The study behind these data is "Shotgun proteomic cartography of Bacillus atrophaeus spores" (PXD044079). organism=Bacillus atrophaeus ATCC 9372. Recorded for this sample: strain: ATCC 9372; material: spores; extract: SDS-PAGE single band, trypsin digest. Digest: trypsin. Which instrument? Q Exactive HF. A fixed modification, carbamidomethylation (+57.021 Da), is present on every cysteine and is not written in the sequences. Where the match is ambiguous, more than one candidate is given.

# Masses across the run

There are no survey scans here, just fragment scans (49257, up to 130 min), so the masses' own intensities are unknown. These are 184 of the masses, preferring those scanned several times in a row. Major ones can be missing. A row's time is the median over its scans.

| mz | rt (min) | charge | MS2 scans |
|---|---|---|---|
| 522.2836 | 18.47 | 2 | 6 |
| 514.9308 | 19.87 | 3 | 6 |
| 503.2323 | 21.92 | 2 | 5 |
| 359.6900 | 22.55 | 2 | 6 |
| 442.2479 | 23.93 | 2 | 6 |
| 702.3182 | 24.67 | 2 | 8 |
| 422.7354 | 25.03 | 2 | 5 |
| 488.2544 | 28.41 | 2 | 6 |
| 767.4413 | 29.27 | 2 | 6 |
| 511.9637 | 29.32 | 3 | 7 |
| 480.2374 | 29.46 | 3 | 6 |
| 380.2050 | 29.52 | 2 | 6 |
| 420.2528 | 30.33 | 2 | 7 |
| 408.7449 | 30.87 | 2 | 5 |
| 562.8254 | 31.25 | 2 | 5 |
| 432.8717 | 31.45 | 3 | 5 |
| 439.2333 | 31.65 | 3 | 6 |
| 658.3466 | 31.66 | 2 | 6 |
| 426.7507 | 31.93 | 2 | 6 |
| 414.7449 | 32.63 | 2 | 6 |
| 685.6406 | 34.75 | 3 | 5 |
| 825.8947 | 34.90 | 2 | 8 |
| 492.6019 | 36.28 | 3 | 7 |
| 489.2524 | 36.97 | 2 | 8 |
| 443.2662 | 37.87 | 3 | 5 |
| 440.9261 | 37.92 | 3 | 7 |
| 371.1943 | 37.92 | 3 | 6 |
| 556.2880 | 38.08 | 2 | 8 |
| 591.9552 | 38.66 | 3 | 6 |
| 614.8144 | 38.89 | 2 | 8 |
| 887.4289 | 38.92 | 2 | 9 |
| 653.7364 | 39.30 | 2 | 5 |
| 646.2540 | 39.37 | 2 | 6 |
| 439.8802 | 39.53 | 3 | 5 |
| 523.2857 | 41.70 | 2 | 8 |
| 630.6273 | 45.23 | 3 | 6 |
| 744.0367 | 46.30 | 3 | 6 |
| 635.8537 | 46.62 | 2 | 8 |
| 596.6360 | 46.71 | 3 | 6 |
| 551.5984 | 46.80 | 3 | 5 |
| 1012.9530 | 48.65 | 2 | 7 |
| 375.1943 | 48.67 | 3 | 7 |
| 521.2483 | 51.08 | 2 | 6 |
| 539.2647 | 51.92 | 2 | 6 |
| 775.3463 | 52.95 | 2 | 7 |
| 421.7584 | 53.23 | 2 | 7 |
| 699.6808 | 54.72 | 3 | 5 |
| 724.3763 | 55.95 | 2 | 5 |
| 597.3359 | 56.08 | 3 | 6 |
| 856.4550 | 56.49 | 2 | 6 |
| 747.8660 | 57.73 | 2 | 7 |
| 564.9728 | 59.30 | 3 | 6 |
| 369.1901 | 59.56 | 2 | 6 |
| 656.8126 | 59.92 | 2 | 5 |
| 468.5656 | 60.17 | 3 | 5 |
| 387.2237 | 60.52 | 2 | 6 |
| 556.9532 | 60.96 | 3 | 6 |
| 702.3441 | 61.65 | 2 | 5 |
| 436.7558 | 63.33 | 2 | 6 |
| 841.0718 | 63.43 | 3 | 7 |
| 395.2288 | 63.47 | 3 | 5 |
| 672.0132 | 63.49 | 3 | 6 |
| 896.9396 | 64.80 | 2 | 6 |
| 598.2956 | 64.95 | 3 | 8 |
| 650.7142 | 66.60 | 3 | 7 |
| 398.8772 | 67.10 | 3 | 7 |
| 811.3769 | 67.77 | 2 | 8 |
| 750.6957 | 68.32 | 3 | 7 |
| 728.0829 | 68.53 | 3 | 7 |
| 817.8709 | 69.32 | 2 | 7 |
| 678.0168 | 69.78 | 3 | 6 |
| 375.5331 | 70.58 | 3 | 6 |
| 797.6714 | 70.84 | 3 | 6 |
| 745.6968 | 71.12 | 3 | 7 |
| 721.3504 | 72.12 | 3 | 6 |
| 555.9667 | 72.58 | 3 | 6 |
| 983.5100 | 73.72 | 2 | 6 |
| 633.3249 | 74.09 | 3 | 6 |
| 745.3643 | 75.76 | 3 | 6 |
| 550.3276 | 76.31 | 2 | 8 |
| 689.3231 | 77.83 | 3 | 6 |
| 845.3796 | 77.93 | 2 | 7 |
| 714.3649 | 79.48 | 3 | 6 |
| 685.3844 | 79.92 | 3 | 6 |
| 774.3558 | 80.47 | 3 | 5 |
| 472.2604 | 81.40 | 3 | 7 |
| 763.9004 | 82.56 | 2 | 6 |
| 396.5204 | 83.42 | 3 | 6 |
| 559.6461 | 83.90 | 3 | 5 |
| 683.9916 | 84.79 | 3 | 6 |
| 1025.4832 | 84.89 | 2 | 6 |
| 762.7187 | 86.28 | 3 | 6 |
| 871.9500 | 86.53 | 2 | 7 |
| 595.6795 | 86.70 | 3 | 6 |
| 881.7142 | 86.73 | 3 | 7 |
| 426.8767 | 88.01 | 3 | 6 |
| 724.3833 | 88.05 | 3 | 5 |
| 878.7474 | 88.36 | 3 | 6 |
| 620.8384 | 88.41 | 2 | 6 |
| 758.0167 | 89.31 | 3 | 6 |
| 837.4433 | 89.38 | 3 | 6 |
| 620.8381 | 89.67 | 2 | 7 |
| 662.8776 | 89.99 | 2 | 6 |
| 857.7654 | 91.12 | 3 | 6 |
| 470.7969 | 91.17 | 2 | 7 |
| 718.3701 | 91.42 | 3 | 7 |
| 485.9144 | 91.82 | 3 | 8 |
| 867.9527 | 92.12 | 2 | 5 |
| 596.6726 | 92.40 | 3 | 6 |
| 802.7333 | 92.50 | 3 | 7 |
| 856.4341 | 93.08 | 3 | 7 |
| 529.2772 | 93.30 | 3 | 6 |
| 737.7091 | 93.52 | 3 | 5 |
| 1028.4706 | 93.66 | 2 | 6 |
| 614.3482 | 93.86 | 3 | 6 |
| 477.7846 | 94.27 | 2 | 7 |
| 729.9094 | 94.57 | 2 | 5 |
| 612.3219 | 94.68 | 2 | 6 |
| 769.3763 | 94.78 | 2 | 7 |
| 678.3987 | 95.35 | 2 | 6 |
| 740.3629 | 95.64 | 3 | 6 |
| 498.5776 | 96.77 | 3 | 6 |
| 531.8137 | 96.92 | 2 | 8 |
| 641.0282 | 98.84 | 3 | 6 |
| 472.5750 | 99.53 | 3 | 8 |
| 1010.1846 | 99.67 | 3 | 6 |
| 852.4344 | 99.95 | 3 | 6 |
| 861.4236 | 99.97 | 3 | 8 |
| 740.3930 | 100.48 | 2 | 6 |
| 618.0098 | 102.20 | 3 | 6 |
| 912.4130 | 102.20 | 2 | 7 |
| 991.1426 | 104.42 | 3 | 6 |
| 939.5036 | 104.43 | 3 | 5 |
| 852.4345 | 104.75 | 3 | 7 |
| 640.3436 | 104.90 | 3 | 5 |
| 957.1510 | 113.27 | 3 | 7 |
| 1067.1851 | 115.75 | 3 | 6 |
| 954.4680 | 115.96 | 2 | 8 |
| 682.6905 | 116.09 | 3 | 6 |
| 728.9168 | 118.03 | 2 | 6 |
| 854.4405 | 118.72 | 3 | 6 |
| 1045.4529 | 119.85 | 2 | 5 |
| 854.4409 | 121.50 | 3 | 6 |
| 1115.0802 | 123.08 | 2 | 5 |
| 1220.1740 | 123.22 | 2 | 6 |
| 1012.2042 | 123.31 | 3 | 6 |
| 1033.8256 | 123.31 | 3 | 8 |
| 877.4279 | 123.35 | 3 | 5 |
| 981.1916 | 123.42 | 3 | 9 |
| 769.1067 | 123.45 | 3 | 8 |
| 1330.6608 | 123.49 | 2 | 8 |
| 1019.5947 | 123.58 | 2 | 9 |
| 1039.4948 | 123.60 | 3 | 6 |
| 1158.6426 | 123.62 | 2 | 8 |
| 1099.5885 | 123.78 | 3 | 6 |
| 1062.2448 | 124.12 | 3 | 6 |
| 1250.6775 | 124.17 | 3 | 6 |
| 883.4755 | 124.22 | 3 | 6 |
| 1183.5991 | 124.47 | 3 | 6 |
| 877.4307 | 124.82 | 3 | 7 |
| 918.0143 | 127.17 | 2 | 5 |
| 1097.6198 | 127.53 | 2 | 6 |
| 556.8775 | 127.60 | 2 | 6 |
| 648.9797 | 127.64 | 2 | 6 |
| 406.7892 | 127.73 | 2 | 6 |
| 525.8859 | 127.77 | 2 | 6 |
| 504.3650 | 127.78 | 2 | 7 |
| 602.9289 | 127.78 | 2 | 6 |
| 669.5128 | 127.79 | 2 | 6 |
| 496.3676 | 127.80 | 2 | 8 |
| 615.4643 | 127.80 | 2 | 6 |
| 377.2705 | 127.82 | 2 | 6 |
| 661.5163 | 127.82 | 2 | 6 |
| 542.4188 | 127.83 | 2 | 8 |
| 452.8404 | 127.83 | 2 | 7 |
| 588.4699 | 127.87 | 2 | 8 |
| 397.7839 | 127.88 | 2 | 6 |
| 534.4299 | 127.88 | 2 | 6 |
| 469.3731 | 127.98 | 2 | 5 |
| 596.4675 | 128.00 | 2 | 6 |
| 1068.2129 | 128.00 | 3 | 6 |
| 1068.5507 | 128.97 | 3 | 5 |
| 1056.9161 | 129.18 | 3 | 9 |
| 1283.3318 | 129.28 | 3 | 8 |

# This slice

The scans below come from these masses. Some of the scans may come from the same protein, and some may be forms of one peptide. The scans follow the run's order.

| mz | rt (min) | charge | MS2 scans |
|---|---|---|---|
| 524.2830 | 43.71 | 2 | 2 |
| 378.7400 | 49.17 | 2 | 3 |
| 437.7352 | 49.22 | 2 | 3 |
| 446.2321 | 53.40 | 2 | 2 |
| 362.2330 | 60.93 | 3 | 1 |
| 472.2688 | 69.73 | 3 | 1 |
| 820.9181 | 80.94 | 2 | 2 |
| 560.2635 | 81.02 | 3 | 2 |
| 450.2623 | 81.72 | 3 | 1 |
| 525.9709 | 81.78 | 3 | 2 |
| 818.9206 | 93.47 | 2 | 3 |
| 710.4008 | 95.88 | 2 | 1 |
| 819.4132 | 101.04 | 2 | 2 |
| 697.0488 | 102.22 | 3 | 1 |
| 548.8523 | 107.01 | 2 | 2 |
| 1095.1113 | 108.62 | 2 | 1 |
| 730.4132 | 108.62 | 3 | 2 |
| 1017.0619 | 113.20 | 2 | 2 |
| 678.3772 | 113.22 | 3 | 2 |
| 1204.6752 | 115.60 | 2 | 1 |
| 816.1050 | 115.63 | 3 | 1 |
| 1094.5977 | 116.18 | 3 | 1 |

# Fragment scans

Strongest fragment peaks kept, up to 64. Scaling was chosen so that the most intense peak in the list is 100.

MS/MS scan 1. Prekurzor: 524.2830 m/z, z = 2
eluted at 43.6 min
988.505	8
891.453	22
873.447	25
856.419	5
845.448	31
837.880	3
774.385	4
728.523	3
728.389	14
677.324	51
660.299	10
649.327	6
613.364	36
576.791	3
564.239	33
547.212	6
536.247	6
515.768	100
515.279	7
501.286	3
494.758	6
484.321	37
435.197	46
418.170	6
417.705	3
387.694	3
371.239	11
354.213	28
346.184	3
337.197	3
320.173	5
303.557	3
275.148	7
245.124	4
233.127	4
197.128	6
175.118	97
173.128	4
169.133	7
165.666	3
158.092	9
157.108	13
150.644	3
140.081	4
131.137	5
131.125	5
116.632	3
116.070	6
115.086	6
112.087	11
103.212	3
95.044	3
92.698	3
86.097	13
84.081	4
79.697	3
Peak labels:
- 515.768: precursor-NH3(2+)
- 175.118: y1
- 677.324: b5
- 435.197: b3
- 484.321: y4
- 613.364: y5
- 564.239: b4
- 845.448: a7
- 354.213: y3-NH3
- 873.447: b7
- 891.453: y7
- 728.389: y6
- 86.097: imm(L/I)
- 157.108: y1-H2O
- 112.087: imm(R-NH3)
- 371.239: y3
- 660.299: b5-NH3
- 158.092: y1-NH3
- 169.133: internal-PV-CO
- 515.279: precursor-H2O(2+)
- 547.212: b4-NH3
- 536.247: a4
- 649.327: a5
- 418.170: b3-NH3
- 197.128: internal-PV
- 320.173: b2
- 856.419: b7-NH3
- 387.694: b6(2+)
Putative peptide: RYDELPVR
Estimated probability: 99%
Protein: 6-phospho-beta-glucosidase (BATR1942_17235, A0ABM5M2X5)

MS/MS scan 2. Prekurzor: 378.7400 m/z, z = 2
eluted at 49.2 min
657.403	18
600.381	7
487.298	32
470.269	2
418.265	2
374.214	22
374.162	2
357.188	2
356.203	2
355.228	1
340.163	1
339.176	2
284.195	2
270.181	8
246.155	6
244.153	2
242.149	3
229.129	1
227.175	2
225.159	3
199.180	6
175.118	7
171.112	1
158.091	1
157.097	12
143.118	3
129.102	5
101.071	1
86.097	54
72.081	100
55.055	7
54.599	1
Peak labels:
- 72.081: imm(V)
- 86.097: imm(L/I)
- 487.298: y4
- 374.214: y3
- 657.403: y6
- 157.097: b2
- 270.181: b3
- 600.381: y5
- 175.118: y1
- 199.180: internal-LL-CO
- 246.155: y2
- 129.102: a2
- 143.118: internal-GL-CO
- 242.149: internal-LQ
- 244.153: y4(2+)
- 357.188: y3-NH3
- 470.269: y4-NH3
- 227.175: internal-LL
- 356.203: y3-H2O
- 284.195: internal-GLL
- 171.112: internal-GL
- 101.071: imm(Q)
- 229.129: y2-NH3
- 158.091: y1-NH3
Putative peptide: VGLLQAR
Estimated probability: 99%
Protein: 6-phospho-beta-glucosidase (BATR1942_17235, A0ABM5M2X5)

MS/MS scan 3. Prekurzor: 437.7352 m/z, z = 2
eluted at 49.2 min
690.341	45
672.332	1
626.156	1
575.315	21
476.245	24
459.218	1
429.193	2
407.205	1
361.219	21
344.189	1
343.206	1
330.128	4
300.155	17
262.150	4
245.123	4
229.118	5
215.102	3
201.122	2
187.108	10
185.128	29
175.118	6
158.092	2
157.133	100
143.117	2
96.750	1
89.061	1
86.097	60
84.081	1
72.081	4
Peak labels:
- 157.133: a2
- 86.097: imm(L/I)
- 690.341: y6
- 185.128: b2
- 476.245: y4
- 361.219: y3
- 575.315: y5
- 300.155: b3
- 187.108: internal-VS
- 175.118: y1
- 229.118: internal-LD
- 72.081: imm(V)
- 330.128: internal-DVD
- 262.150: y2
- 245.123: y2-NH3
- 215.102: internal-DV
- 201.122: internal-LD-CO
- 158.092: y1-NH3
- 672.332: y6-H2O
- 459.218: y4-NH3
- 344.189: y3-NH3
- 343.206: y3-H2O
Putative peptide: ALDVDVSR
Estimated probability: 99%
Protein: 6-phospho-beta-glucosidase (BATR1942_17235, A0ABM5M2X5)

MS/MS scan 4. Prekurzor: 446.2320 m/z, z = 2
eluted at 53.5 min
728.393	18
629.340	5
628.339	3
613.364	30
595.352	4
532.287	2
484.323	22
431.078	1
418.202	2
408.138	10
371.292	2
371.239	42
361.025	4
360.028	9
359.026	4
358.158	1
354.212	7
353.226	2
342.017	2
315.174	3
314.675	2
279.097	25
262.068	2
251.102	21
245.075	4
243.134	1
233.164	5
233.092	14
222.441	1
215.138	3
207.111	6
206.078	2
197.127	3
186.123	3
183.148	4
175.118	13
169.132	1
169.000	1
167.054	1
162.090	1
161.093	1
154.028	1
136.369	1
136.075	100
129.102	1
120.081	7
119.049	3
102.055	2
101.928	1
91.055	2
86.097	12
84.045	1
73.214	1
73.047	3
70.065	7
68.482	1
Compared with scan 1, the neutral mass is about 156.10 Da lighter. Recurring here: that scan's y1, y3, y4, y5 and y6. Moved by the same mass: that scan's b3 to 279.097 (b2 here), b4 to 408.138 (b3 here).
Peak labels:
- 136.075: imm(Y)
- 371.239: y3
- 613.364: y5
- 279.097: b2
- 484.323: y4
- 251.102: a2
- 728.393: y6
- 175.118: y1
- 86.097: imm(L/I)
- 408.138: b3
- 354.212: y3-NH3
- 70.065: imm(P)
- 595.352: y5-H2O
- 245.075: internal-DE
- 197.127: internal-PV
- 215.138: internal-EL-CO
- 102.055: imm(E)
- 353.226: y3-H2O
- 169.132: internal-PV-CO
- 243.134: internal-EL
- 358.158: internal-DEL
- 84.045: imm(E-H2O)
Putative peptide: YDELPVR
Estimated probability: 99%
Protein: 6-phospho-beta-glucosidase (BATR1942_17235, A0ABM5M2X5)

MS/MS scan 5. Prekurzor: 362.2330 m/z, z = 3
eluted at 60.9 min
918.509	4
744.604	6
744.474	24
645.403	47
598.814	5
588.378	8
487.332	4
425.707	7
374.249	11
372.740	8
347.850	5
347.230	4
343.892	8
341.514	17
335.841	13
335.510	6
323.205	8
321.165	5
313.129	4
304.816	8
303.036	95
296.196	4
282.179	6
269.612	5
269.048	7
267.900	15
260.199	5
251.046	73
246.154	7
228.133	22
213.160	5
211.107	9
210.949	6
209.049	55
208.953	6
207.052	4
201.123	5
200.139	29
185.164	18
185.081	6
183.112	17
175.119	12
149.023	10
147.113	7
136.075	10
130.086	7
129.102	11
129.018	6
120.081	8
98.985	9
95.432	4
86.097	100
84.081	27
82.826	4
Peak labels:
- 86.097: imm(L/I)
- 645.403: y6
- 200.139: a2
- 84.081: imm(K-NH3)
- 744.474: y7
- 228.133: b2
- 175.119: y1
- 374.249: y3
- 211.107: b2-NH3
- 588.378: y5
- 372.740: y7(2+)
- 323.205: y6(2+)
- 487.332: y4
Putative peptide: LNIVGTLAKR
Estimated probability: 99%
Protein: 6-phospho-beta-glucosidase (BATR1942_17235, A0ABM5M2X5)

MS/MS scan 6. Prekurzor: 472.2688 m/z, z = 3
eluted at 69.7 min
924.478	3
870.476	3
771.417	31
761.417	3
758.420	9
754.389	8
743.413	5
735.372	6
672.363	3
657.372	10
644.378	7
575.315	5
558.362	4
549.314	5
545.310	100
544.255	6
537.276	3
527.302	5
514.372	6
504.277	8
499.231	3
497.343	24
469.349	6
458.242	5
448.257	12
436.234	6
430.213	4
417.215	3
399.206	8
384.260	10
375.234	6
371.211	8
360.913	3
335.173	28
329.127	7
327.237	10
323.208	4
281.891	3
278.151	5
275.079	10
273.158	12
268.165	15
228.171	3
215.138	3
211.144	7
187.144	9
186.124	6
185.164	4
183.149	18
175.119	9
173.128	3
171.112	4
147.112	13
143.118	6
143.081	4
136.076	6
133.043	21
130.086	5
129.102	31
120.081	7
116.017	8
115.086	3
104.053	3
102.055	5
Peak labels:
- 545.310: y5
- 129.102: y1-H2O
- 771.417: b7
- 335.173: y3
- 497.343: b5
- 133.043: imm(C(cam))
- 268.165: internal-PIG
- 147.112: y1
- 273.158: y5(2+)
- 448.257: y4
- 384.260: b4
- 657.372: b6
- 327.237: b3
- 275.079: internal-CN
- 758.420: y7
- 754.389: b7-NH3
- 399.206: internal-PIGM
- 211.144: b2-NH3
- 644.378: y6
- 469.349: a5
- 143.118: internal-GL-CO
- 130.086: y1-NH3
- 278.151: y2
- 430.213: internal-VGLC
- 171.112: internal-GL
- 104.053: imm(M)
- 870.476: b8
- 228.171: b2
Putative peptide: KVVGLCNVPIGMK
Estimated probability: 99%
Protein: 6-phospho-beta-glucosidase (BATR1942_17235, A0ABM5M2X5)

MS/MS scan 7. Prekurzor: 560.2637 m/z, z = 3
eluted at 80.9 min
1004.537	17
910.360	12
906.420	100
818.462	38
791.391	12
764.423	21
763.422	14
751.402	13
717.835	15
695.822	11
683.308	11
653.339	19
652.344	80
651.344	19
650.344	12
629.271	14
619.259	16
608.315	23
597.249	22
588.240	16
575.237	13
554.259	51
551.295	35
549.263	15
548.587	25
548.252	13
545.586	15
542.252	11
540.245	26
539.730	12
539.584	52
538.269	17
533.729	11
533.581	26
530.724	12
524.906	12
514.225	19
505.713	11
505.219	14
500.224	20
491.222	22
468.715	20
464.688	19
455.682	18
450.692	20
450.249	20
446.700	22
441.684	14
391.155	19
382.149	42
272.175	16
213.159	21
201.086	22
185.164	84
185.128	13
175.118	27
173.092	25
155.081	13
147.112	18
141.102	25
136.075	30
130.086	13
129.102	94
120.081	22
Peak labels:
- 652.344: y5
- 554.259: precursor-H2O(3+)
- 382.149: b7-H2O(2+)
- 551.295: y4
- 175.118: y1
- 173.092: a2
- 201.086: b2
- 120.081: imm(F)
- 450.249: y3
- 514.225: b9(2+)
- 391.155: b7(2+)
- 464.688: b8(2+)
- 455.682: b8-H2O(2+)
- 619.259: y10(2+)
- 505.219: b9-H2O(2+)
- 751.402: y6
- 910.360: b8-H2O
- 683.308: y11(2+)
- 505.713: b9-NH3(2+)
Putative peptide: EALKDADFVTTQFR with a calcium ion in place of two protons (+37.947 Da); the site is not settled
Estimated probability: 90%
Protein: 6-phospho-beta-glucosidase (BATR1942_17235, A0ABM5M2X5)

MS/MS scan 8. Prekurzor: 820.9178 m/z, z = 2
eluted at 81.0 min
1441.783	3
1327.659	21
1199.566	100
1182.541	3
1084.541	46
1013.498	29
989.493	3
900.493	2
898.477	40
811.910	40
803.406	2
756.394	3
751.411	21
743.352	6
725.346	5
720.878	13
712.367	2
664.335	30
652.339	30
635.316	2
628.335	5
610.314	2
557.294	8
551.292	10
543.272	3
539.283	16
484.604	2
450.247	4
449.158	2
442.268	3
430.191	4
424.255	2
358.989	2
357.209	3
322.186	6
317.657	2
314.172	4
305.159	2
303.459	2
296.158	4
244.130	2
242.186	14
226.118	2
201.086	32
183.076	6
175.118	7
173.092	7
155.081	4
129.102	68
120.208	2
Relative to scan 7, the neutral mass is about 37.95 Da lighter. Shared peaks include that scan's b2, y1, y3, y4, y5 and y6. Moved by the same mass, divided by the ion's charge: scan 7's y11(2+) to 664.335.
Peak labels:
- 1199.566: y10
- 1084.541: y9
- 898.477: y7
- 811.910: precursor-H2O(2+)
- 201.086: b2
- 664.335: y11(2+)
- 652.339: y5
- 1013.498: y8
- 751.411: y6
- 1327.659: y11
- 539.283: b5-H2O
- 242.186: internal-LK
- 720.878: y12(2+)
- 551.292: y4
- 557.294: b5
- 173.092: a2
- 175.118: y1
- 743.352: b7
- 322.186: y2
- 183.076: b2-H2O
- 725.346: b7-H2O
- 628.335: b6
- 450.247: y3
- 314.172: b3
- 430.191: internal-KDAD
- 296.158: b3-H2O
- 442.268: b4
- 1182.541: y10-NH3
- 989.493: b9
- 756.394: y13(2+)
- 635.316: y5-NH3
- 244.130: internal-KD
- 610.314: b6-H2O
- 712.367: y12-NH3(2+)
- 305.159: y2-NH3
- 424.255: b4-H2O
Putative peptide: EALKDADFVTTQFR
Estimated probability: 99%
Protein: 6-phospho-beta-glucosidase (BATR1942_17235, A0ABM5M2X5)

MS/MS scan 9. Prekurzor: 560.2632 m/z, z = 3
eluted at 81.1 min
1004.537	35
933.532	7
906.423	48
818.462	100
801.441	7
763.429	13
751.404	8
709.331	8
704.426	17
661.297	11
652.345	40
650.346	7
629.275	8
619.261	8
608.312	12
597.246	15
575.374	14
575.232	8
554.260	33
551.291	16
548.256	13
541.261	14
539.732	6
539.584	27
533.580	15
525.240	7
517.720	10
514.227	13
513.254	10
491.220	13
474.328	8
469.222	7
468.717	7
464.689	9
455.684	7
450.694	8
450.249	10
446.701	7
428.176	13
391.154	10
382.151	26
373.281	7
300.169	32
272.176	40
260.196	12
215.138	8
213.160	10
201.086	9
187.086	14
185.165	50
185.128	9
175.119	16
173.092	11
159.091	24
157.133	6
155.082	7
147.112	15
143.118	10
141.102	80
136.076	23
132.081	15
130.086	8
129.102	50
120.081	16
The same precursor as scan 7 and at about the same time. Recurring here: that scan's b8(2+), b9(2+), y1, y3, y4, y5, y6 and y10(2+).
Peak labels:
- 652.345: y5
- 554.260: precursor-H2O(3+)
- 382.151: b7-H2O(2+)
- 175.119: y1
- 120.081: imm(F)
- 551.291: y4
- 514.227: b9(2+)
- 173.092: a2
- 450.249: y3
- 391.154: b7(2+)
- 464.689: b8(2+)
- 201.086: b2
- 619.261: y10(2+)
- 751.404: y6
- 455.684: b8-H2O(2+)
Putative peptide: EALKDADFVTTQFR and a calcium ion in place of two protons (+37.947 Da), position not fixed by the fragments
Estimated probability: 90%
Protein: 6-phospho-beta-glucosidase (BATR1942_17235, A0ABM5M2X5)

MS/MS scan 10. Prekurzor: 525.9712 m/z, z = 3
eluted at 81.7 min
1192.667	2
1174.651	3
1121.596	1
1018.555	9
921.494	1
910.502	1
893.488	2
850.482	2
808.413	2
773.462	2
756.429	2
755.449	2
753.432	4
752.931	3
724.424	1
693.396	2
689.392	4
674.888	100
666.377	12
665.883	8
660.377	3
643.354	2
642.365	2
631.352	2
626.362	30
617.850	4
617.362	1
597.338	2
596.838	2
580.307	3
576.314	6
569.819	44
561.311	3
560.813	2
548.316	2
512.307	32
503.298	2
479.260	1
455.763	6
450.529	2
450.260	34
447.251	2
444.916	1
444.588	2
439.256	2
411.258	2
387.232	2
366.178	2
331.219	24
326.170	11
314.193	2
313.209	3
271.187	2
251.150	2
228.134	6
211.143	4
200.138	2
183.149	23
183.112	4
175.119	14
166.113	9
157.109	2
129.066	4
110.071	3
Peak labels:
- 674.888: y11(2+)
- 569.819: y9(2+)
- 450.260: y11(3+)
- 512.307: y8(2+)
- 626.362: y10(2+)
- 331.219: y2
- 183.149: internal-PI-CO
- 175.119: y1
- 666.377: b7
- 326.170: internal-PID
- 166.113: y2(2+)
- 665.883: y11-H2O(2+)
- 228.134: b3
- 455.763: y7(2+)
- 576.314: internal-PIDIH
- 753.432: y13(2+) iso1
- 211.143: internal-PI
- 617.850: y10-NH3(2+)
- 129.066: b2
- 752.931: y13(2+)
- 561.311: y9-NH3(2+)
- 110.071: imm(H)
- 313.209: y2-H2O
- 660.377: y5
- 314.193: y2-NH3
- 251.150: internal-IH
- 439.256: internal-PIDI
- 642.365: y5-H2O
- 893.488: y7-NH3
- 756.429: y6-NH3
- 503.298: y8-H2O(2+)
- 447.251: y7-NH3(2+)
- 560.813: y9-H2O(2+)
- 755.449: y6-H2O
- 157.109: y1-H2O
- 643.354: y5-NH3
- 773.462: y6
- 366.178: internal-DIH
- 387.232: y6(2+)
- 200.138: a3
- 617.362: y10-H2O(2+)
- 724.424: y12(2+)
- 479.260: internal-IDIH
- 1121.596: y9-NH3
Putative peptide: AGVPIDIHLTLDRR
Estimated probability: 99%
Protein: 6-phospho-beta-glucosidase (BATR1942_17235, A0ABM5M2X5)

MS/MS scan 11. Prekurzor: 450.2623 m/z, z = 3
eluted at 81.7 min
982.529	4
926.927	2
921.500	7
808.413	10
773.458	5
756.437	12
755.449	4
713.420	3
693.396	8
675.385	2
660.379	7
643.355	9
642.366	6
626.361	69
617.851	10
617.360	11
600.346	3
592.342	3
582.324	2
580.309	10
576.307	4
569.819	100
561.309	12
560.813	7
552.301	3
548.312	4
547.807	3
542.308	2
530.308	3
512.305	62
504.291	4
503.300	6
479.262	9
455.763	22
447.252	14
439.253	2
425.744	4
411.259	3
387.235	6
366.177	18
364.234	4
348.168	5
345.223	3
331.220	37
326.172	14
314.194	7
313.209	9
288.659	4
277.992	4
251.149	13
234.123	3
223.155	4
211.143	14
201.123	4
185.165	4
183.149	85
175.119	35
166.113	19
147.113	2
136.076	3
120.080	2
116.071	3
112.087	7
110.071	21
Against scan 10, this peptide measures about 227.13 Da lighter. Recurring here: scan 10's y2(2+), y5, y6, y6(2+), y7(2+), y8(2+), y9(2+) and y10(2+). Shifted by that mass: that scan's b7 to 439.253 (b4 here).
Peak labels:
- 569.819: y9(2+)
- 183.149: a2
- 626.361: y10(2+)
- 512.305: y8(2+)
- 331.220: y2
- 175.119: y1
- 455.763: y7(2+)
- 110.071: imm(H)
- 166.113: y2(2+)
- 366.177: internal-DIH
- 211.143: b2
- 326.172: b3
- 447.252: y7-NH3(2+)
- 251.149: internal-IH
- 756.437: y6-NH3
- 561.309: y9-NH3(2+)
- 617.360: y10-H2O(2+)
- 617.851: y10-NH3(2+)
- 643.355: y5-NH3
- 313.209: y2-H2O
- 479.262: internal-IDIH
- 560.813: y9-H2O(2+)
- 660.379: y5
- 112.087: imm(R-NH3)
- 314.194: y2-NH3
- 503.300: y8-H2O(2+)
- 642.366: y5-H2O
- 387.235: y6(2+)
- 773.458: y6
- 755.449: y6-H2O
- 223.155: internal-IH-CO
- 364.234: internal-IHL
- 576.307: b5
- 288.659: b5(2+)
- 411.259: a4
- 542.308: y4-NH3
- 439.253: b4
Putative peptide: PIDIHLTLDRR
Estimated probability: 99%
Protein: 6-phospho-beta-glucosidase (BATR1942_17235, A0ABM5M2X5)

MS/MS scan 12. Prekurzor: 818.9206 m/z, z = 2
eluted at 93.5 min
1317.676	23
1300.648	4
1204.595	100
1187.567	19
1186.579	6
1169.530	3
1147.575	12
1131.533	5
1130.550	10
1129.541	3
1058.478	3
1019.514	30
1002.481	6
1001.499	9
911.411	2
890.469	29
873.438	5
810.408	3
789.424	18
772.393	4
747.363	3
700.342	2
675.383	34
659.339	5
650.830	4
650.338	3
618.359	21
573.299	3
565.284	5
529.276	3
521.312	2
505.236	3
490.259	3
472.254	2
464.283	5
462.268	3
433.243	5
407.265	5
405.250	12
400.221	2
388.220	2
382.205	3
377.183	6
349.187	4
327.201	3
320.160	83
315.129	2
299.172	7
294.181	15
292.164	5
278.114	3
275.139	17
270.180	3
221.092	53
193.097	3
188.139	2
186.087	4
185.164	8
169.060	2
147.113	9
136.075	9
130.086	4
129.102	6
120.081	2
Peak labels:
- 1204.595: y12
- 320.160: b3
- 221.092: b2
- 675.383: y7
- 1019.514: y10
- 890.469: y9
- 1317.676: y13
- 618.359: y6
- 1187.567: y12-NH3
- 789.424: y8
- 294.181: y2
- 405.250: a4
- 1147.575: y11
- 1130.550: y11-NH3
- 136.075: imm(Y)
- 1001.499: y10-H2O
- 147.113: y1
- 299.172: internal-IGQ
- 129.102: y1-H2O
- 1002.481: y10-NH3
- 1186.579: y12-H2O
- 659.339: y13(2+)
- 292.164: a3
- 464.283: y4
- 873.438: y9-NH3
- 407.265: y3
- 433.243: b4
- 565.284: y11-H2O(2+)
- 186.087: internal-GQ
- 772.393: y8-NH3
- 130.086: y1-NH3
- 1300.648: y13-NH3
- 650.830: y13-NH3(2+)
- 462.268: a5
- 327.201: internal-GVIG
- 747.363: b7
- 490.259: b5
- 193.097: a2
- 810.408: precursor-NH3(2+)
- 650.338: y13-H2O(2+)
- 270.180: internal-GVI
- 315.129: internal-GQE
- 472.254: b5-H2O
- 521.312: y5
- 120.081: imm(F)
Putative peptide: YGVIGQETNGPGGLFK
Estimated probability: 99%
Protein: 6-phospho-beta-glucosidase (BATR1942_17235, A0ABM5M2X5)

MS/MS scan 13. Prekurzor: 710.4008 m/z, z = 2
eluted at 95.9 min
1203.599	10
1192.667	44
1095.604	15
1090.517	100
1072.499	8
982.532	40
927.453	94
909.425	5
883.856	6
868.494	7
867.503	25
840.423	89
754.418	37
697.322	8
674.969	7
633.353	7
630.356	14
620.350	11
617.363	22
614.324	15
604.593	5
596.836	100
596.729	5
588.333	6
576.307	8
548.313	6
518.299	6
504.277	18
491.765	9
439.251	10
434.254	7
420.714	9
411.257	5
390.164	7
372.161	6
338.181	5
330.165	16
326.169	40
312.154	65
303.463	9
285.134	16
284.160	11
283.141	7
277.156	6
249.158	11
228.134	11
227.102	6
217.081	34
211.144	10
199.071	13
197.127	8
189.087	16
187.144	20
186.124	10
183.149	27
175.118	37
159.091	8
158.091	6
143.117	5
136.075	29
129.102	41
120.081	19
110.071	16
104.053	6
Against scan 10, the neutral mass is about 156.10 Da lighter. Recurring here: that scan's b3 and y1. Moved by the same mass, divided by the ion's charge: that scan's y5 to 504.277 (y4 here), y6 to 617.363 (y5 here), y8(2+) to 434.254 (y7(2+) here), y9(2+) to 491.765 (y8(2+) here), y10(2+) to 548.313 (y9(2+) here).
Peak labels:
- 596.836: y10(2+)
- 1192.667: y10
- 982.532: y8
- 326.169: internal-PID
- 175.118: y1
- 754.418: y6
- 867.503: y7
- 617.363: y5
- 504.277: y4
- 110.071: imm(H)
- 1095.604: y9
- 228.134: b3
- 439.251: internal-PIDI
- 491.765: y8(2+)
- 434.254: y7(2+)
- 158.091: y1-NH3
- 548.313: y9(2+)
Putative peptide: AGVPIDIHLTLDR
Estimated probability: 99%
Protein: 6-phospho-beta-glucosidase (BATR1942_17235, A0ABM5M2X5)
Likely also present: DTIYSPEYLYR (2+), giving b2 217.081, b3 330.165, y2 338.181, y6 840.423, y7 927.453, y8 1090.517, y9 1203.599

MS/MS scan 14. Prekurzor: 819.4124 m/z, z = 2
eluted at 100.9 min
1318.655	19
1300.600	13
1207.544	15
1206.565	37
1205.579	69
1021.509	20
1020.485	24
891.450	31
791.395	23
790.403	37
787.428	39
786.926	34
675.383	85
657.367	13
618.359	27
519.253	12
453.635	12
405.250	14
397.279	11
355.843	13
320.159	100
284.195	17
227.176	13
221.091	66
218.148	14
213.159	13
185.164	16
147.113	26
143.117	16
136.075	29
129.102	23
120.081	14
Compared with scan 12, the neutral mass is about 0.98 Da heavier. Shared peaks include that scan's b2, b3, y1, y6 and y7. Moved by the same mass: that scan's y8 to 790.403, y9 to 891.450, y10 to 1020.485, y12 to 1205.579, y13 to 1318.655.
Peak labels:
- 320.159: b3
- 675.383: y7
- 1205.579: y12
- 221.091: b2
- 790.403: y8
- 891.450: y9
- 136.075: imm(Y)
- 618.359: y6
- 147.113: y1
- 1020.485: y10
- 129.102: y1-H2O
- 1318.655: y13
- 185.164: internal-VI-CO
- 120.081: imm(F)
- 213.159: internal-VI
Putative peptide: YGVIGQETN[Deamidated]GPGGLFK
Estimated probability: 99%
Protein: 6-phospho-beta-glucosidase (BATR1942_17235, A0ABM5M2X5)

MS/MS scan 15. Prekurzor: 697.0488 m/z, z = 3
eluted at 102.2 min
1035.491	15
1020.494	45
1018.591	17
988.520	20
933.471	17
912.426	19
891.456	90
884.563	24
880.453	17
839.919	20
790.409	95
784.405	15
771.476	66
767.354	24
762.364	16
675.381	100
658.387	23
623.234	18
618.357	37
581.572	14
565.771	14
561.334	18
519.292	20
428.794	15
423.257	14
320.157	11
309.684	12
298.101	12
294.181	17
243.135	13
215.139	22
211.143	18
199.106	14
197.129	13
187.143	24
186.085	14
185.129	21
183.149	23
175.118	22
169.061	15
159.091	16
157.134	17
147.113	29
Against scan 14, the neutral mass is about 451.31 Da heavier. Shared peaks include that scan's y1, y6, y7, y8, y9 and y10. Shifted by that mass: that scan's b3 to 771.476 (b7 here).
Peak labels:
- 675.381: y7
- 790.409: y8
- 891.456: y9
- 771.476: b7
- 1020.494: y10
- 618.357: y6
- 147.113: y1
- 884.563: b8
- 183.149: a2
- 658.387: internal-PLKYGV
- 988.520: y19(2+)
- 211.143: b2
- 294.181: y2
- 565.771: y11-H2O(2+)
- 186.085: internal-GQ
- 309.684: y6(2+)
- 320.157: internal-YGV
Putative peptide: IPLKYGVIGQETN[Deamidated]GPGGLFK
Estimated probability: 99%
Protein: 6-phospho-beta-glucosidase (BATR1942_17235, A0ABM5M2X5)

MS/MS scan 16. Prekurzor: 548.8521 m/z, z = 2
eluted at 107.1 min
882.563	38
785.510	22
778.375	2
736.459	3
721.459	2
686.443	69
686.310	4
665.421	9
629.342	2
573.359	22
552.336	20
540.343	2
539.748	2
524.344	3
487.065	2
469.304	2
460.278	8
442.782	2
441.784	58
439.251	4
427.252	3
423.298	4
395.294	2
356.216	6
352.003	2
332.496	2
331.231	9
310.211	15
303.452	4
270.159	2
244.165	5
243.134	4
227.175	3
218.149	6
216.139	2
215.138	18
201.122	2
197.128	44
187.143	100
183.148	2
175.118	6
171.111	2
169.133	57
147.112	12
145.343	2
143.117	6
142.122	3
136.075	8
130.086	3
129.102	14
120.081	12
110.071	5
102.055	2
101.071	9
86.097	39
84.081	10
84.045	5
Peak labels:
- 187.143: a2
- 686.443: y6
- 441.784: y8(2+)
- 197.128: b2-H2O
- 86.097: imm(L/I)
- 882.563: y8
- 573.359: y5
- 785.510: y7
- 552.336: internal-PVILE
- 215.138: b2
- 310.211: internal-IPV
- 129.102: y1-H2O
- 147.112: y1
- 84.081: imm(K-NH3)
- 331.231: y3
- 665.421: internal-PVILEI
- 460.278: y4
- 356.216: internal-ILE
- 218.149: y2
- 84.045: imm(E-H2O)
- 423.298: internal-IPVI
- 243.134: internal-LE
- 427.252: internal-LEIA
- 130.086: y1-NH3
- 524.344: b5
- 227.175: internal-IL
- 201.122: y2-NH3
- 540.343: precursor-NH3(2+)
- 102.055: imm(E)
- 469.304: internal-ILEI
Putative peptide: TIPVILEIAK
Estimated probability: 99%
Protein: 6-phospho-beta-glucosidase (BATR1942_17235, A0ABM5M2X5)

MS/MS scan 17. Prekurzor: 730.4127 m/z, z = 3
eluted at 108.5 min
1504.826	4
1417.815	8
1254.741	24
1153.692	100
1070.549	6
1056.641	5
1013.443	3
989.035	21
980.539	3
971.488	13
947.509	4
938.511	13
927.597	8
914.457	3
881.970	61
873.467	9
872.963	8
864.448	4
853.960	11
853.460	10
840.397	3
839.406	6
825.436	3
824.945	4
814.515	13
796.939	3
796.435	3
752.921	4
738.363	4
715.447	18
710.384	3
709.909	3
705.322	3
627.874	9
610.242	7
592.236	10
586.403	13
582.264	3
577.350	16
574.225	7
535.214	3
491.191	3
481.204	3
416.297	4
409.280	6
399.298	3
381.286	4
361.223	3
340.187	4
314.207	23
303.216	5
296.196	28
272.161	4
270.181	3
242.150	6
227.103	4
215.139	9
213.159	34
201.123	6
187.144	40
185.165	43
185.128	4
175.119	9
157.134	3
Peak labels:
- 1153.692: y10
- 881.970: y17(2+)
- 185.165: a2
- 187.144: internal-TI-CO
- 213.159: b2
- 296.196: b3-H2O
- 1254.741: y11
- 314.207: b3
- 989.035: y19(2+)
- 715.447: y6
- 577.350: y10(2+)
- 938.511: y18(2+)
- 814.515: y7
- 586.403: y5
- 853.960: y16(2+) iso1
- 853.460: y16(2+)
- 873.467: y17-H2O(2+) iso1
- 627.874: y11(2+)
- 215.139: internal-TI
- 175.119: y1
- 872.963: y17-H2O(2+)
- 1417.815: y12
- 927.597: y8
- 409.280: b4-H2O
- 201.123: internal-VT
- 1056.641: y9
- 303.216: y2
- 416.297: y3
- 1504.826: y13
- 752.921: y13(2+)
- 227.103: internal-PE
- 340.187: internal-PEL
- 824.945: y15(2+)
- 272.161: internal-TIG
- 796.939: y14(2+) iso1
- 796.435: y14(2+)
Putative peptide: IVTIGGGSSYTPELVEGLIKR
Estimated probability: 99%
Protein: 6-phospho-beta-glucosidase (BATR1942_17235, A0ABM5M2X5)

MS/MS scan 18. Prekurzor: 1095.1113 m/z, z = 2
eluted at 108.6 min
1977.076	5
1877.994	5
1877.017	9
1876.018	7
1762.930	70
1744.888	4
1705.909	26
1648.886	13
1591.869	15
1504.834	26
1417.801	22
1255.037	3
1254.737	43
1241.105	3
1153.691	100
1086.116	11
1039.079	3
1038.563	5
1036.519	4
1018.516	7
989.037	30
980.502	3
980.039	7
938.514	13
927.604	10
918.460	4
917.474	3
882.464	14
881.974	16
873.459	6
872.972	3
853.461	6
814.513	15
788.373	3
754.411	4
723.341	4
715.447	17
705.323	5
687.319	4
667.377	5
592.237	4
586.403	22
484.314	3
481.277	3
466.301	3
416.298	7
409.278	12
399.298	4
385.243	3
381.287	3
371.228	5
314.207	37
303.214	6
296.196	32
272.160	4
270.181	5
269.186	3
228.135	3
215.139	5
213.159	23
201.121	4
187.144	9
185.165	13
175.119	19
Same neutral mass as scan 17, in a different charge state and at about the same time. Shared peaks include scan 17's y10, y11, y12, y13, y16(2+), y17(2+), y18(2+) and y19(2+).
Peak labels:
- 1153.691: y10
- 1762.930: y17
- 1254.737: y11
- 314.207: b3
- 296.196: b3-H2O
- 989.037: y19(2+)
- 1705.909: y16
- 1504.834: y13
- 213.159: b2
- 1417.801: y12
- 586.403: y5
- 175.119: y1
- 715.447: y6
- 881.974: y17(2+)
- 1591.869: y14
- 814.513: y7
- 1648.886: y15
- 938.514: y18(2+)
- 185.165: a2
- 409.278: b4-H2O
- 1086.116: precursor-H2O(2+)
- 927.604: y8
- 187.144: internal-TI-CO
- 1877.017: y18 iso1
- 1018.516: b11-H2O
- 416.298: y3
- 1876.018: y18
- 980.039: y19-H2O(2+)
- 873.459: y17-NH3(2+)
- 853.461: y16(2+)
- 303.214: y2
- 1977.076: y19
- 215.139: internal-TI
- 1038.563: y20(2+)
- 371.228: internal-VTIG
- 667.377: b8-H2O
- 201.121: internal-VT
- 272.160: internal-TIG
- 1036.519: b11
- 754.411: b9-H2O
- 466.301: b5-H2O
- 917.474: b10-H2O
- 484.314: b5
- 872.972: y17-H2O(2+)
- 228.135: internal-IGG
Putative peptide: IVTIGGGSSYTPELVEGLIKR
Estimated probability: 99%
Protein: 6-phospho-beta-glucosidase (BATR1942_17235, A0ABM5M2X5)

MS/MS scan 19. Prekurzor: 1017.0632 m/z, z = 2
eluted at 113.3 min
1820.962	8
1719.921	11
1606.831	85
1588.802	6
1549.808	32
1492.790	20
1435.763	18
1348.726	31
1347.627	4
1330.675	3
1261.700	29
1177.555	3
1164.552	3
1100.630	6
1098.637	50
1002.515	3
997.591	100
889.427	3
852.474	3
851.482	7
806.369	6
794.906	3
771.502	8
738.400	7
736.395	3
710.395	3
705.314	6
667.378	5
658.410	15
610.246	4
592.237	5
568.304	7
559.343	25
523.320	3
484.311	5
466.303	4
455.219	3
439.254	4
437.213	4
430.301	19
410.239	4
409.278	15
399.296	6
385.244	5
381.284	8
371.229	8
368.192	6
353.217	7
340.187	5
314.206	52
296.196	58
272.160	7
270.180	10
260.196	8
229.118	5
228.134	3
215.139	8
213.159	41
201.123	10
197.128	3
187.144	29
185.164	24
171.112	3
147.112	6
Compared with scan 18, this peptide measures about 156.10 Da lighter. The peaks in common include that scan's b2, b3 and b5. Moved by the same mass: that scan's y2 to 147.112 (y1 here), y3 to 260.196 (y2 here), y5 to 430.301 (y4 here), y6 to 559.343 (y5 here), y7 to 658.410 (y6 here).
Peak labels:
- 997.591: y9
- 1606.831: y16
- 296.196: b3-H2O
- 314.206: b3
- 1098.637: y10
- 213.159: b2
- 1549.808: y15
- 1348.726: y12
- 1261.700: y11
- 187.144: internal-TI-CO
- 559.343: y5
- 185.164: a2
- 1492.790: y14
- 430.301: y4
- 1435.763: y13
- 658.410: y6
- 409.278: b4-H2O
- 1719.921: y17
- 201.123: internal-VT
- 371.229: internal-VTIG
- 771.502: y7
- 260.196: y2
- 215.139: internal-TI
- 1820.962: y18
- 272.160: internal-TIG
- 147.112: y1
- 229.118: internal-VE
- 340.187: internal-PEL
- 667.378: b8-H2O
- 484.311: b5
- 466.303: b5-H2O
- 439.254: internal-PELV
- 523.320: b6-H2O
- 171.112: internal-IG
- 197.128: internal-TI-H2O
- 228.134: internal-IGG
- 794.906: y16-H2O(2+)
Putative peptide: IVTIGGGSSYTPELVEGLIK
Estimated probability: 99%
Protein: 6-phospho-beta-glucosidase (BATR1942_17235, A0ABM5M2X5)

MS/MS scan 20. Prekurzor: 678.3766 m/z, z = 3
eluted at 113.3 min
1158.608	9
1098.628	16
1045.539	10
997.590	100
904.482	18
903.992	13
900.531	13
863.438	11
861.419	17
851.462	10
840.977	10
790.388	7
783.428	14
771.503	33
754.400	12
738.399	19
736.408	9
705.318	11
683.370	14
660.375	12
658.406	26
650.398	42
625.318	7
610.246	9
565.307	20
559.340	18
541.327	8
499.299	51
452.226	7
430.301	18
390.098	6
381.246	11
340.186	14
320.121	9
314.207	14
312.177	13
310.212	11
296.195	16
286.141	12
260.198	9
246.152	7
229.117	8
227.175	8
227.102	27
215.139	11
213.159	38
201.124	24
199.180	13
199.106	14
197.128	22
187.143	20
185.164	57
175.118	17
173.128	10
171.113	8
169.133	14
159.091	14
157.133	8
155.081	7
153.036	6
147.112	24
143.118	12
The same neutral mass as scan 19, at another charge and at about the same time. Recurring here: scan 19's y1, y2, y4, y5, y6, y7, y9 and y10.
Peak labels:
- 997.590: y9
- 185.164: a2
- 499.299: y9(2+)
- 213.159: b2
- 771.503: y7
- 227.102: internal-PE
- 658.406: y6
- 147.112: y1
- 201.124: internal-VT
- 197.128: internal-TI-H2O
- 187.143: y3(2+)
- 430.301: y4
- 559.340: y5
- 296.195: b3-H2O
- 1098.628: y10
- 314.207: b3
- 340.186: internal-PEL
- 199.106: internal-TP
- 900.531: y8
- 199.180: internal-LI-CO
- 143.118: internal-IG-CO
- 286.141: internal-VEG
- 754.400: b9-H2O
- 215.139: internal-TI
- 173.128: internal-VT-CO
- 851.462: y17-H2O(2+)
- 260.198: y2
- 229.117: internal-VE
- 227.175: internal-LI
- 541.327: b6
- 171.113: internal-IG
- 625.318: internal-PELVEG
Putative peptide: IVTIGGGSSYTPELVEGLIK
Estimated probability: 99%
Protein: 6-phospho-beta-glucosidase (BATR1942_17235, A0ABM5M2X5)

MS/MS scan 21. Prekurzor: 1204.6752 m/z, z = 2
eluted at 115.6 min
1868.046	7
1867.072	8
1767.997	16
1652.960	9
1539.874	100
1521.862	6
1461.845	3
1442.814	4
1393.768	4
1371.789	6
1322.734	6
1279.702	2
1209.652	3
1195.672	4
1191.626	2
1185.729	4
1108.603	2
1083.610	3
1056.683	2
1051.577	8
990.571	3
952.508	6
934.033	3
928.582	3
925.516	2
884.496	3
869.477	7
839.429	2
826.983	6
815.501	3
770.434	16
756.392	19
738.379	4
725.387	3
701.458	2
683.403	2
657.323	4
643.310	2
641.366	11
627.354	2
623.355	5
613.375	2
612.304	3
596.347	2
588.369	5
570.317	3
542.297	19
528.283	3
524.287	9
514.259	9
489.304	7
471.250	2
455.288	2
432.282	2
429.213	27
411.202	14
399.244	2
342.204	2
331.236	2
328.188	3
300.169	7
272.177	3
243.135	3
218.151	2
Peak labels:
- 1539.874: y15
- 429.213: b3
- 542.297: b4
- 756.392: b6
- 1767.997: y17
- 770.434: y15(2+)
- 411.202: b3-H2O
- 641.366: b5
- 524.287: b4-H2O
- 1652.960: y16
- 1867.072: y18
- 869.477: b7
- 300.169: internal-LW
- 489.304: y5
- 826.983: y16(2+)
- 1371.789: y13
- 1521.862: y15-H2O
- 623.355: b5-H2O
- 588.369: y6
- 738.379: b6-H2O
- 1442.814: y14
- 1185.729: y11
- 1195.672: precursor-H2O(2+)
- 243.135: b2
- 328.188: internal-LVD
- 934.033: y18(2+)
- 815.501: y8
- 928.582: y9
- 272.177: internal-LW-CO
- 884.496: y17(2+)
- 1083.610: y20(2+)
- 990.571: y19(2+)
- 613.375: a5
- 1056.683: y10
- 701.458: y7
- 331.236: y3
- 218.151: y2
- 925.516: y18-NH3(2+)
- 432.282: y4
Putative peptide: ELWLVDIPAGEEKLNIVGTLAK
Estimated probability: 99%
Protein: 6-phospho-beta-glucosidase (BATR1942_17235, A0ABM5M2X5)

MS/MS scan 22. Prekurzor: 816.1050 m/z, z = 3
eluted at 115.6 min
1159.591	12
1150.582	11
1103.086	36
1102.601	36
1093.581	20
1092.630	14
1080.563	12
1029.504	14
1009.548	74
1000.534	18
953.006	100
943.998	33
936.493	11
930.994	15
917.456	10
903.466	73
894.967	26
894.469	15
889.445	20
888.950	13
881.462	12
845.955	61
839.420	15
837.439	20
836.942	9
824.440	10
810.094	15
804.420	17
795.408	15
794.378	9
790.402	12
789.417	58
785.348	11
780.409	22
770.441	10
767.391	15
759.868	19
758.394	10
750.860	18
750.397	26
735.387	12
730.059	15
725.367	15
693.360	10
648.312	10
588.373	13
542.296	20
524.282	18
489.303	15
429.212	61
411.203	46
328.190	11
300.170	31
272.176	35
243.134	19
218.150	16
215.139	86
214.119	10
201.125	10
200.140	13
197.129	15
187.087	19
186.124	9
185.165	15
Relative to scan 21, this peptide measures about 37.96 Da heavier. Shared peaks include that scan's b2, b3, b4, y2, y5 and y6. Shifted by that mass, divided by the ion's charge: that scan's y15(2+) to 789.417, y16(2+) to 845.955, y17(2+) to 903.466, y18(2+) to 953.006, y19(2+) to 1009.548.
Peak labels:
- 953.006: y18(2+)
- 215.139: a2
- 1009.548: y19(2+)
- 903.466: y17(2+)
- 845.955: y16(2+)
- 429.212: b3
- 789.417: y15(2+)
- 411.203: b3-H2O
- 1102.601: y20(2+)
- 272.176: internal-LW-CO
- 943.998: y18-H2O(2+)
- 300.170: internal-LW
- 894.967: y17-NH3(2+)
- 780.409: y15-H2O(2+)
- 837.439: y16-NH3(2+)
- 1093.581: y20-H2O(2+)
- 542.296: b4
- 759.868: b13(2+)
- 243.134: b2
- 1000.534: y19-H2O(2+)
- 750.860: b13-H2O(2+)
- 524.282: b4-H2O
- 218.150: y2
- 810.094: precursor-H2O(3+)
- 489.303: y5
- 894.469: y17-H2O(2+)
- 588.373: y6
- 200.140: y2-H2O
- 1150.582: b21(2+)
- 201.125: y2-NH3
- 836.942: y16-H2O(2+)
Putative peptide: ELWLVDIPAGEEKLNIVGTLAK, carrying a potassium ion in place of a proton (+37.956 Da) at an undetermined site
Estimated probability: 90%
Protein: 6-phospho-beta-glucosidase (BATR1942_17235, A0ABM5M2X5)

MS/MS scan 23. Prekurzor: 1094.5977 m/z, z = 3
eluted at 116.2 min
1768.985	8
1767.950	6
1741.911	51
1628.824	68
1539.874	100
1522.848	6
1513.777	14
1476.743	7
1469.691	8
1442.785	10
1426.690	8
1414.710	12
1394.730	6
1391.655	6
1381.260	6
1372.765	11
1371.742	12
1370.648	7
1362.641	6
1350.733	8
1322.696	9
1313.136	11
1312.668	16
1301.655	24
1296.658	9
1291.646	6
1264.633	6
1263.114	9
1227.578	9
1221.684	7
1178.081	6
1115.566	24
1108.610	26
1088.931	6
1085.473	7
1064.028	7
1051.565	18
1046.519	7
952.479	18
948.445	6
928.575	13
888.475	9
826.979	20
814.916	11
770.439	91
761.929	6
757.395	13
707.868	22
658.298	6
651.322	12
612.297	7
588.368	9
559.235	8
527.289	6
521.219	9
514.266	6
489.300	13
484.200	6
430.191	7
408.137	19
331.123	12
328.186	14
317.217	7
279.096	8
Peak labels:
- 1539.874: y15
- 770.439: y15(2+)
- 1628.824: b13
- 1741.911: b14
- 1301.655: b10
- 1115.566: b9
- 707.868: b11(2+)
- 826.979: y16(2+)
- 408.137: b3
- 1513.777: b12
- 328.186: internal-LVD
- 489.300: y5
- 928.575: y9
- 757.395: b12(2+)
- 1414.710: b11
- 651.322: b10(2+)
- 814.916: b13(2+)
- 521.219: b4
- 588.368: y6
- 279.096: b2
- 612.297: internal-PAGEEK
- 1767.950: y17
- 761.929: y15-NH3(2+)
- 514.266: internal-WLVD
- 484.200: internal-PAGEE
- 1522.848: y15-NH3
Putative peptide: YDELPVRELWLVDIPAGEEKLNIVGTLAK selected as M+1
Estimated probability: 90%
Protein: 6-phospho-beta-glucosidase (BATR1942_17235, A0ABM5M2X5)

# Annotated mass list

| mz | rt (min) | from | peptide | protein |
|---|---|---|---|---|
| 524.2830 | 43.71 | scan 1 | RYDELPVR | 6-phospho-beta-glucosidase (A0ABM5M2X5) |
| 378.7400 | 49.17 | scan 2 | VGLLQAR | 6-phospho-beta-glucosidase (A0ABM5M2X5) |
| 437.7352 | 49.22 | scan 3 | ALDVDVSR | 6-phospho-beta-glucosidase (A0ABM5M2X5) |
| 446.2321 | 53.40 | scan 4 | YDELPVR | 6-phospho-beta-glucosidase (A0ABM5M2X5) |
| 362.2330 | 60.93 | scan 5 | LNIVGTLAKR | 6-phospho-beta-glucosidase (A0ABM5M2X5) |
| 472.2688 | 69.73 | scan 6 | KVVGLCNVPIGMK | 6-phospho-beta-glucosidase (A0ABM5M2X5) |
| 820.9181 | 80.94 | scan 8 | EALKDADFVTTQFR | 6-phospho-beta-glucosidase (A0ABM5M2X5) |
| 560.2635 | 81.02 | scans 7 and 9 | EALKDADFVTTQFR plus a calcium ion in place of two protons (+37.947 Da), site not determined | 6-phospho-beta-glucosidase (A0ABM5M2X5) |
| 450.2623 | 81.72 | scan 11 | PIDIHLTLDRR | 6-phospho-beta-glucosidase (A0ABM5M2X5) |
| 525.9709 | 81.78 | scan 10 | AGVPIDIHLTLDRR | 6-phospho-beta-glucosidase (A0ABM5M2X5) |
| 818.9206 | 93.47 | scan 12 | YGVIGQETNGPGGLFK | 6-phospho-beta-glucosidase (A0ABM5M2X5) |
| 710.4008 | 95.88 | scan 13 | AGVPIDIHLTLDR | 6-phospho-beta-glucosidase (A0ABM5M2X5) |
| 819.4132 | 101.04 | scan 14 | YGVIGQETN[Deamidated]GPGGLFK | 6-phospho-beta-glucosidase (A0ABM5M2X5) |
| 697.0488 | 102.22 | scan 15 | IPLKYGVIGQETN[Deamidated]GPGGLFK | 6-phospho-beta-glucosidase (A0ABM5M2X5) |
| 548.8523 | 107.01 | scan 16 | TIPVILEIAK | 6-phospho-beta-glucosidase (A0ABM5M2X5) |
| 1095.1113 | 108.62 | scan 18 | IVTIGGGSSYTPELVEGLIKR | 6-phospho-beta-glucosidase (A0ABM5M2X5) |
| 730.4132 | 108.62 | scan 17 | IVTIGGGSSYTPELVEGLIKR | 6-phospho-beta-glucosidase (A0ABM5M2X5) |
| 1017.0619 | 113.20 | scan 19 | IVTIGGGSSYTPELVEGLIK | 6-phospho-beta-glucosidase (A0ABM5M2X5) |
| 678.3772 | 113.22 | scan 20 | IVTIGGGSSYTPELVEGLIK | 6-phospho-beta-glucosidase (A0ABM5M2X5) |
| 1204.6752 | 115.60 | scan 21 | ELWLVDIPAGEEKLNIVGTLAK | 6-phospho-beta-glucosidase (A0ABM5M2X5) |
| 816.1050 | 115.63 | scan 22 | ELWLVDIPAGEEKLNIVGTLAK with a potassium ion in place of a proton (+37.956 Da); the site is not settled | 6-phospho-beta-glucosidase (A0ABM5M2X5) |
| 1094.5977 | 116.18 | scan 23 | YDELPVRELWLVDIPAGEEKLNIVGTLAK selected as M+1 | 6-phospho-beta-glucosidase (A0ABM5M2X5) |

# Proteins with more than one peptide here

- Scans 1, 2, 3, 4, 5, 6, 7, 8, 9, 10, 11, 12, 13, 14, 15, 16, 17, 18, 19, 20, 21, 22 and 23: 17 peptides of 6-phospho-beta-glucosidase (BATR1942_17235, A0ABM5M2X5). These scans cover residues 7-57, 62-96, 102-121, 125-134, 167-179 and 185-192 of its 442 residues.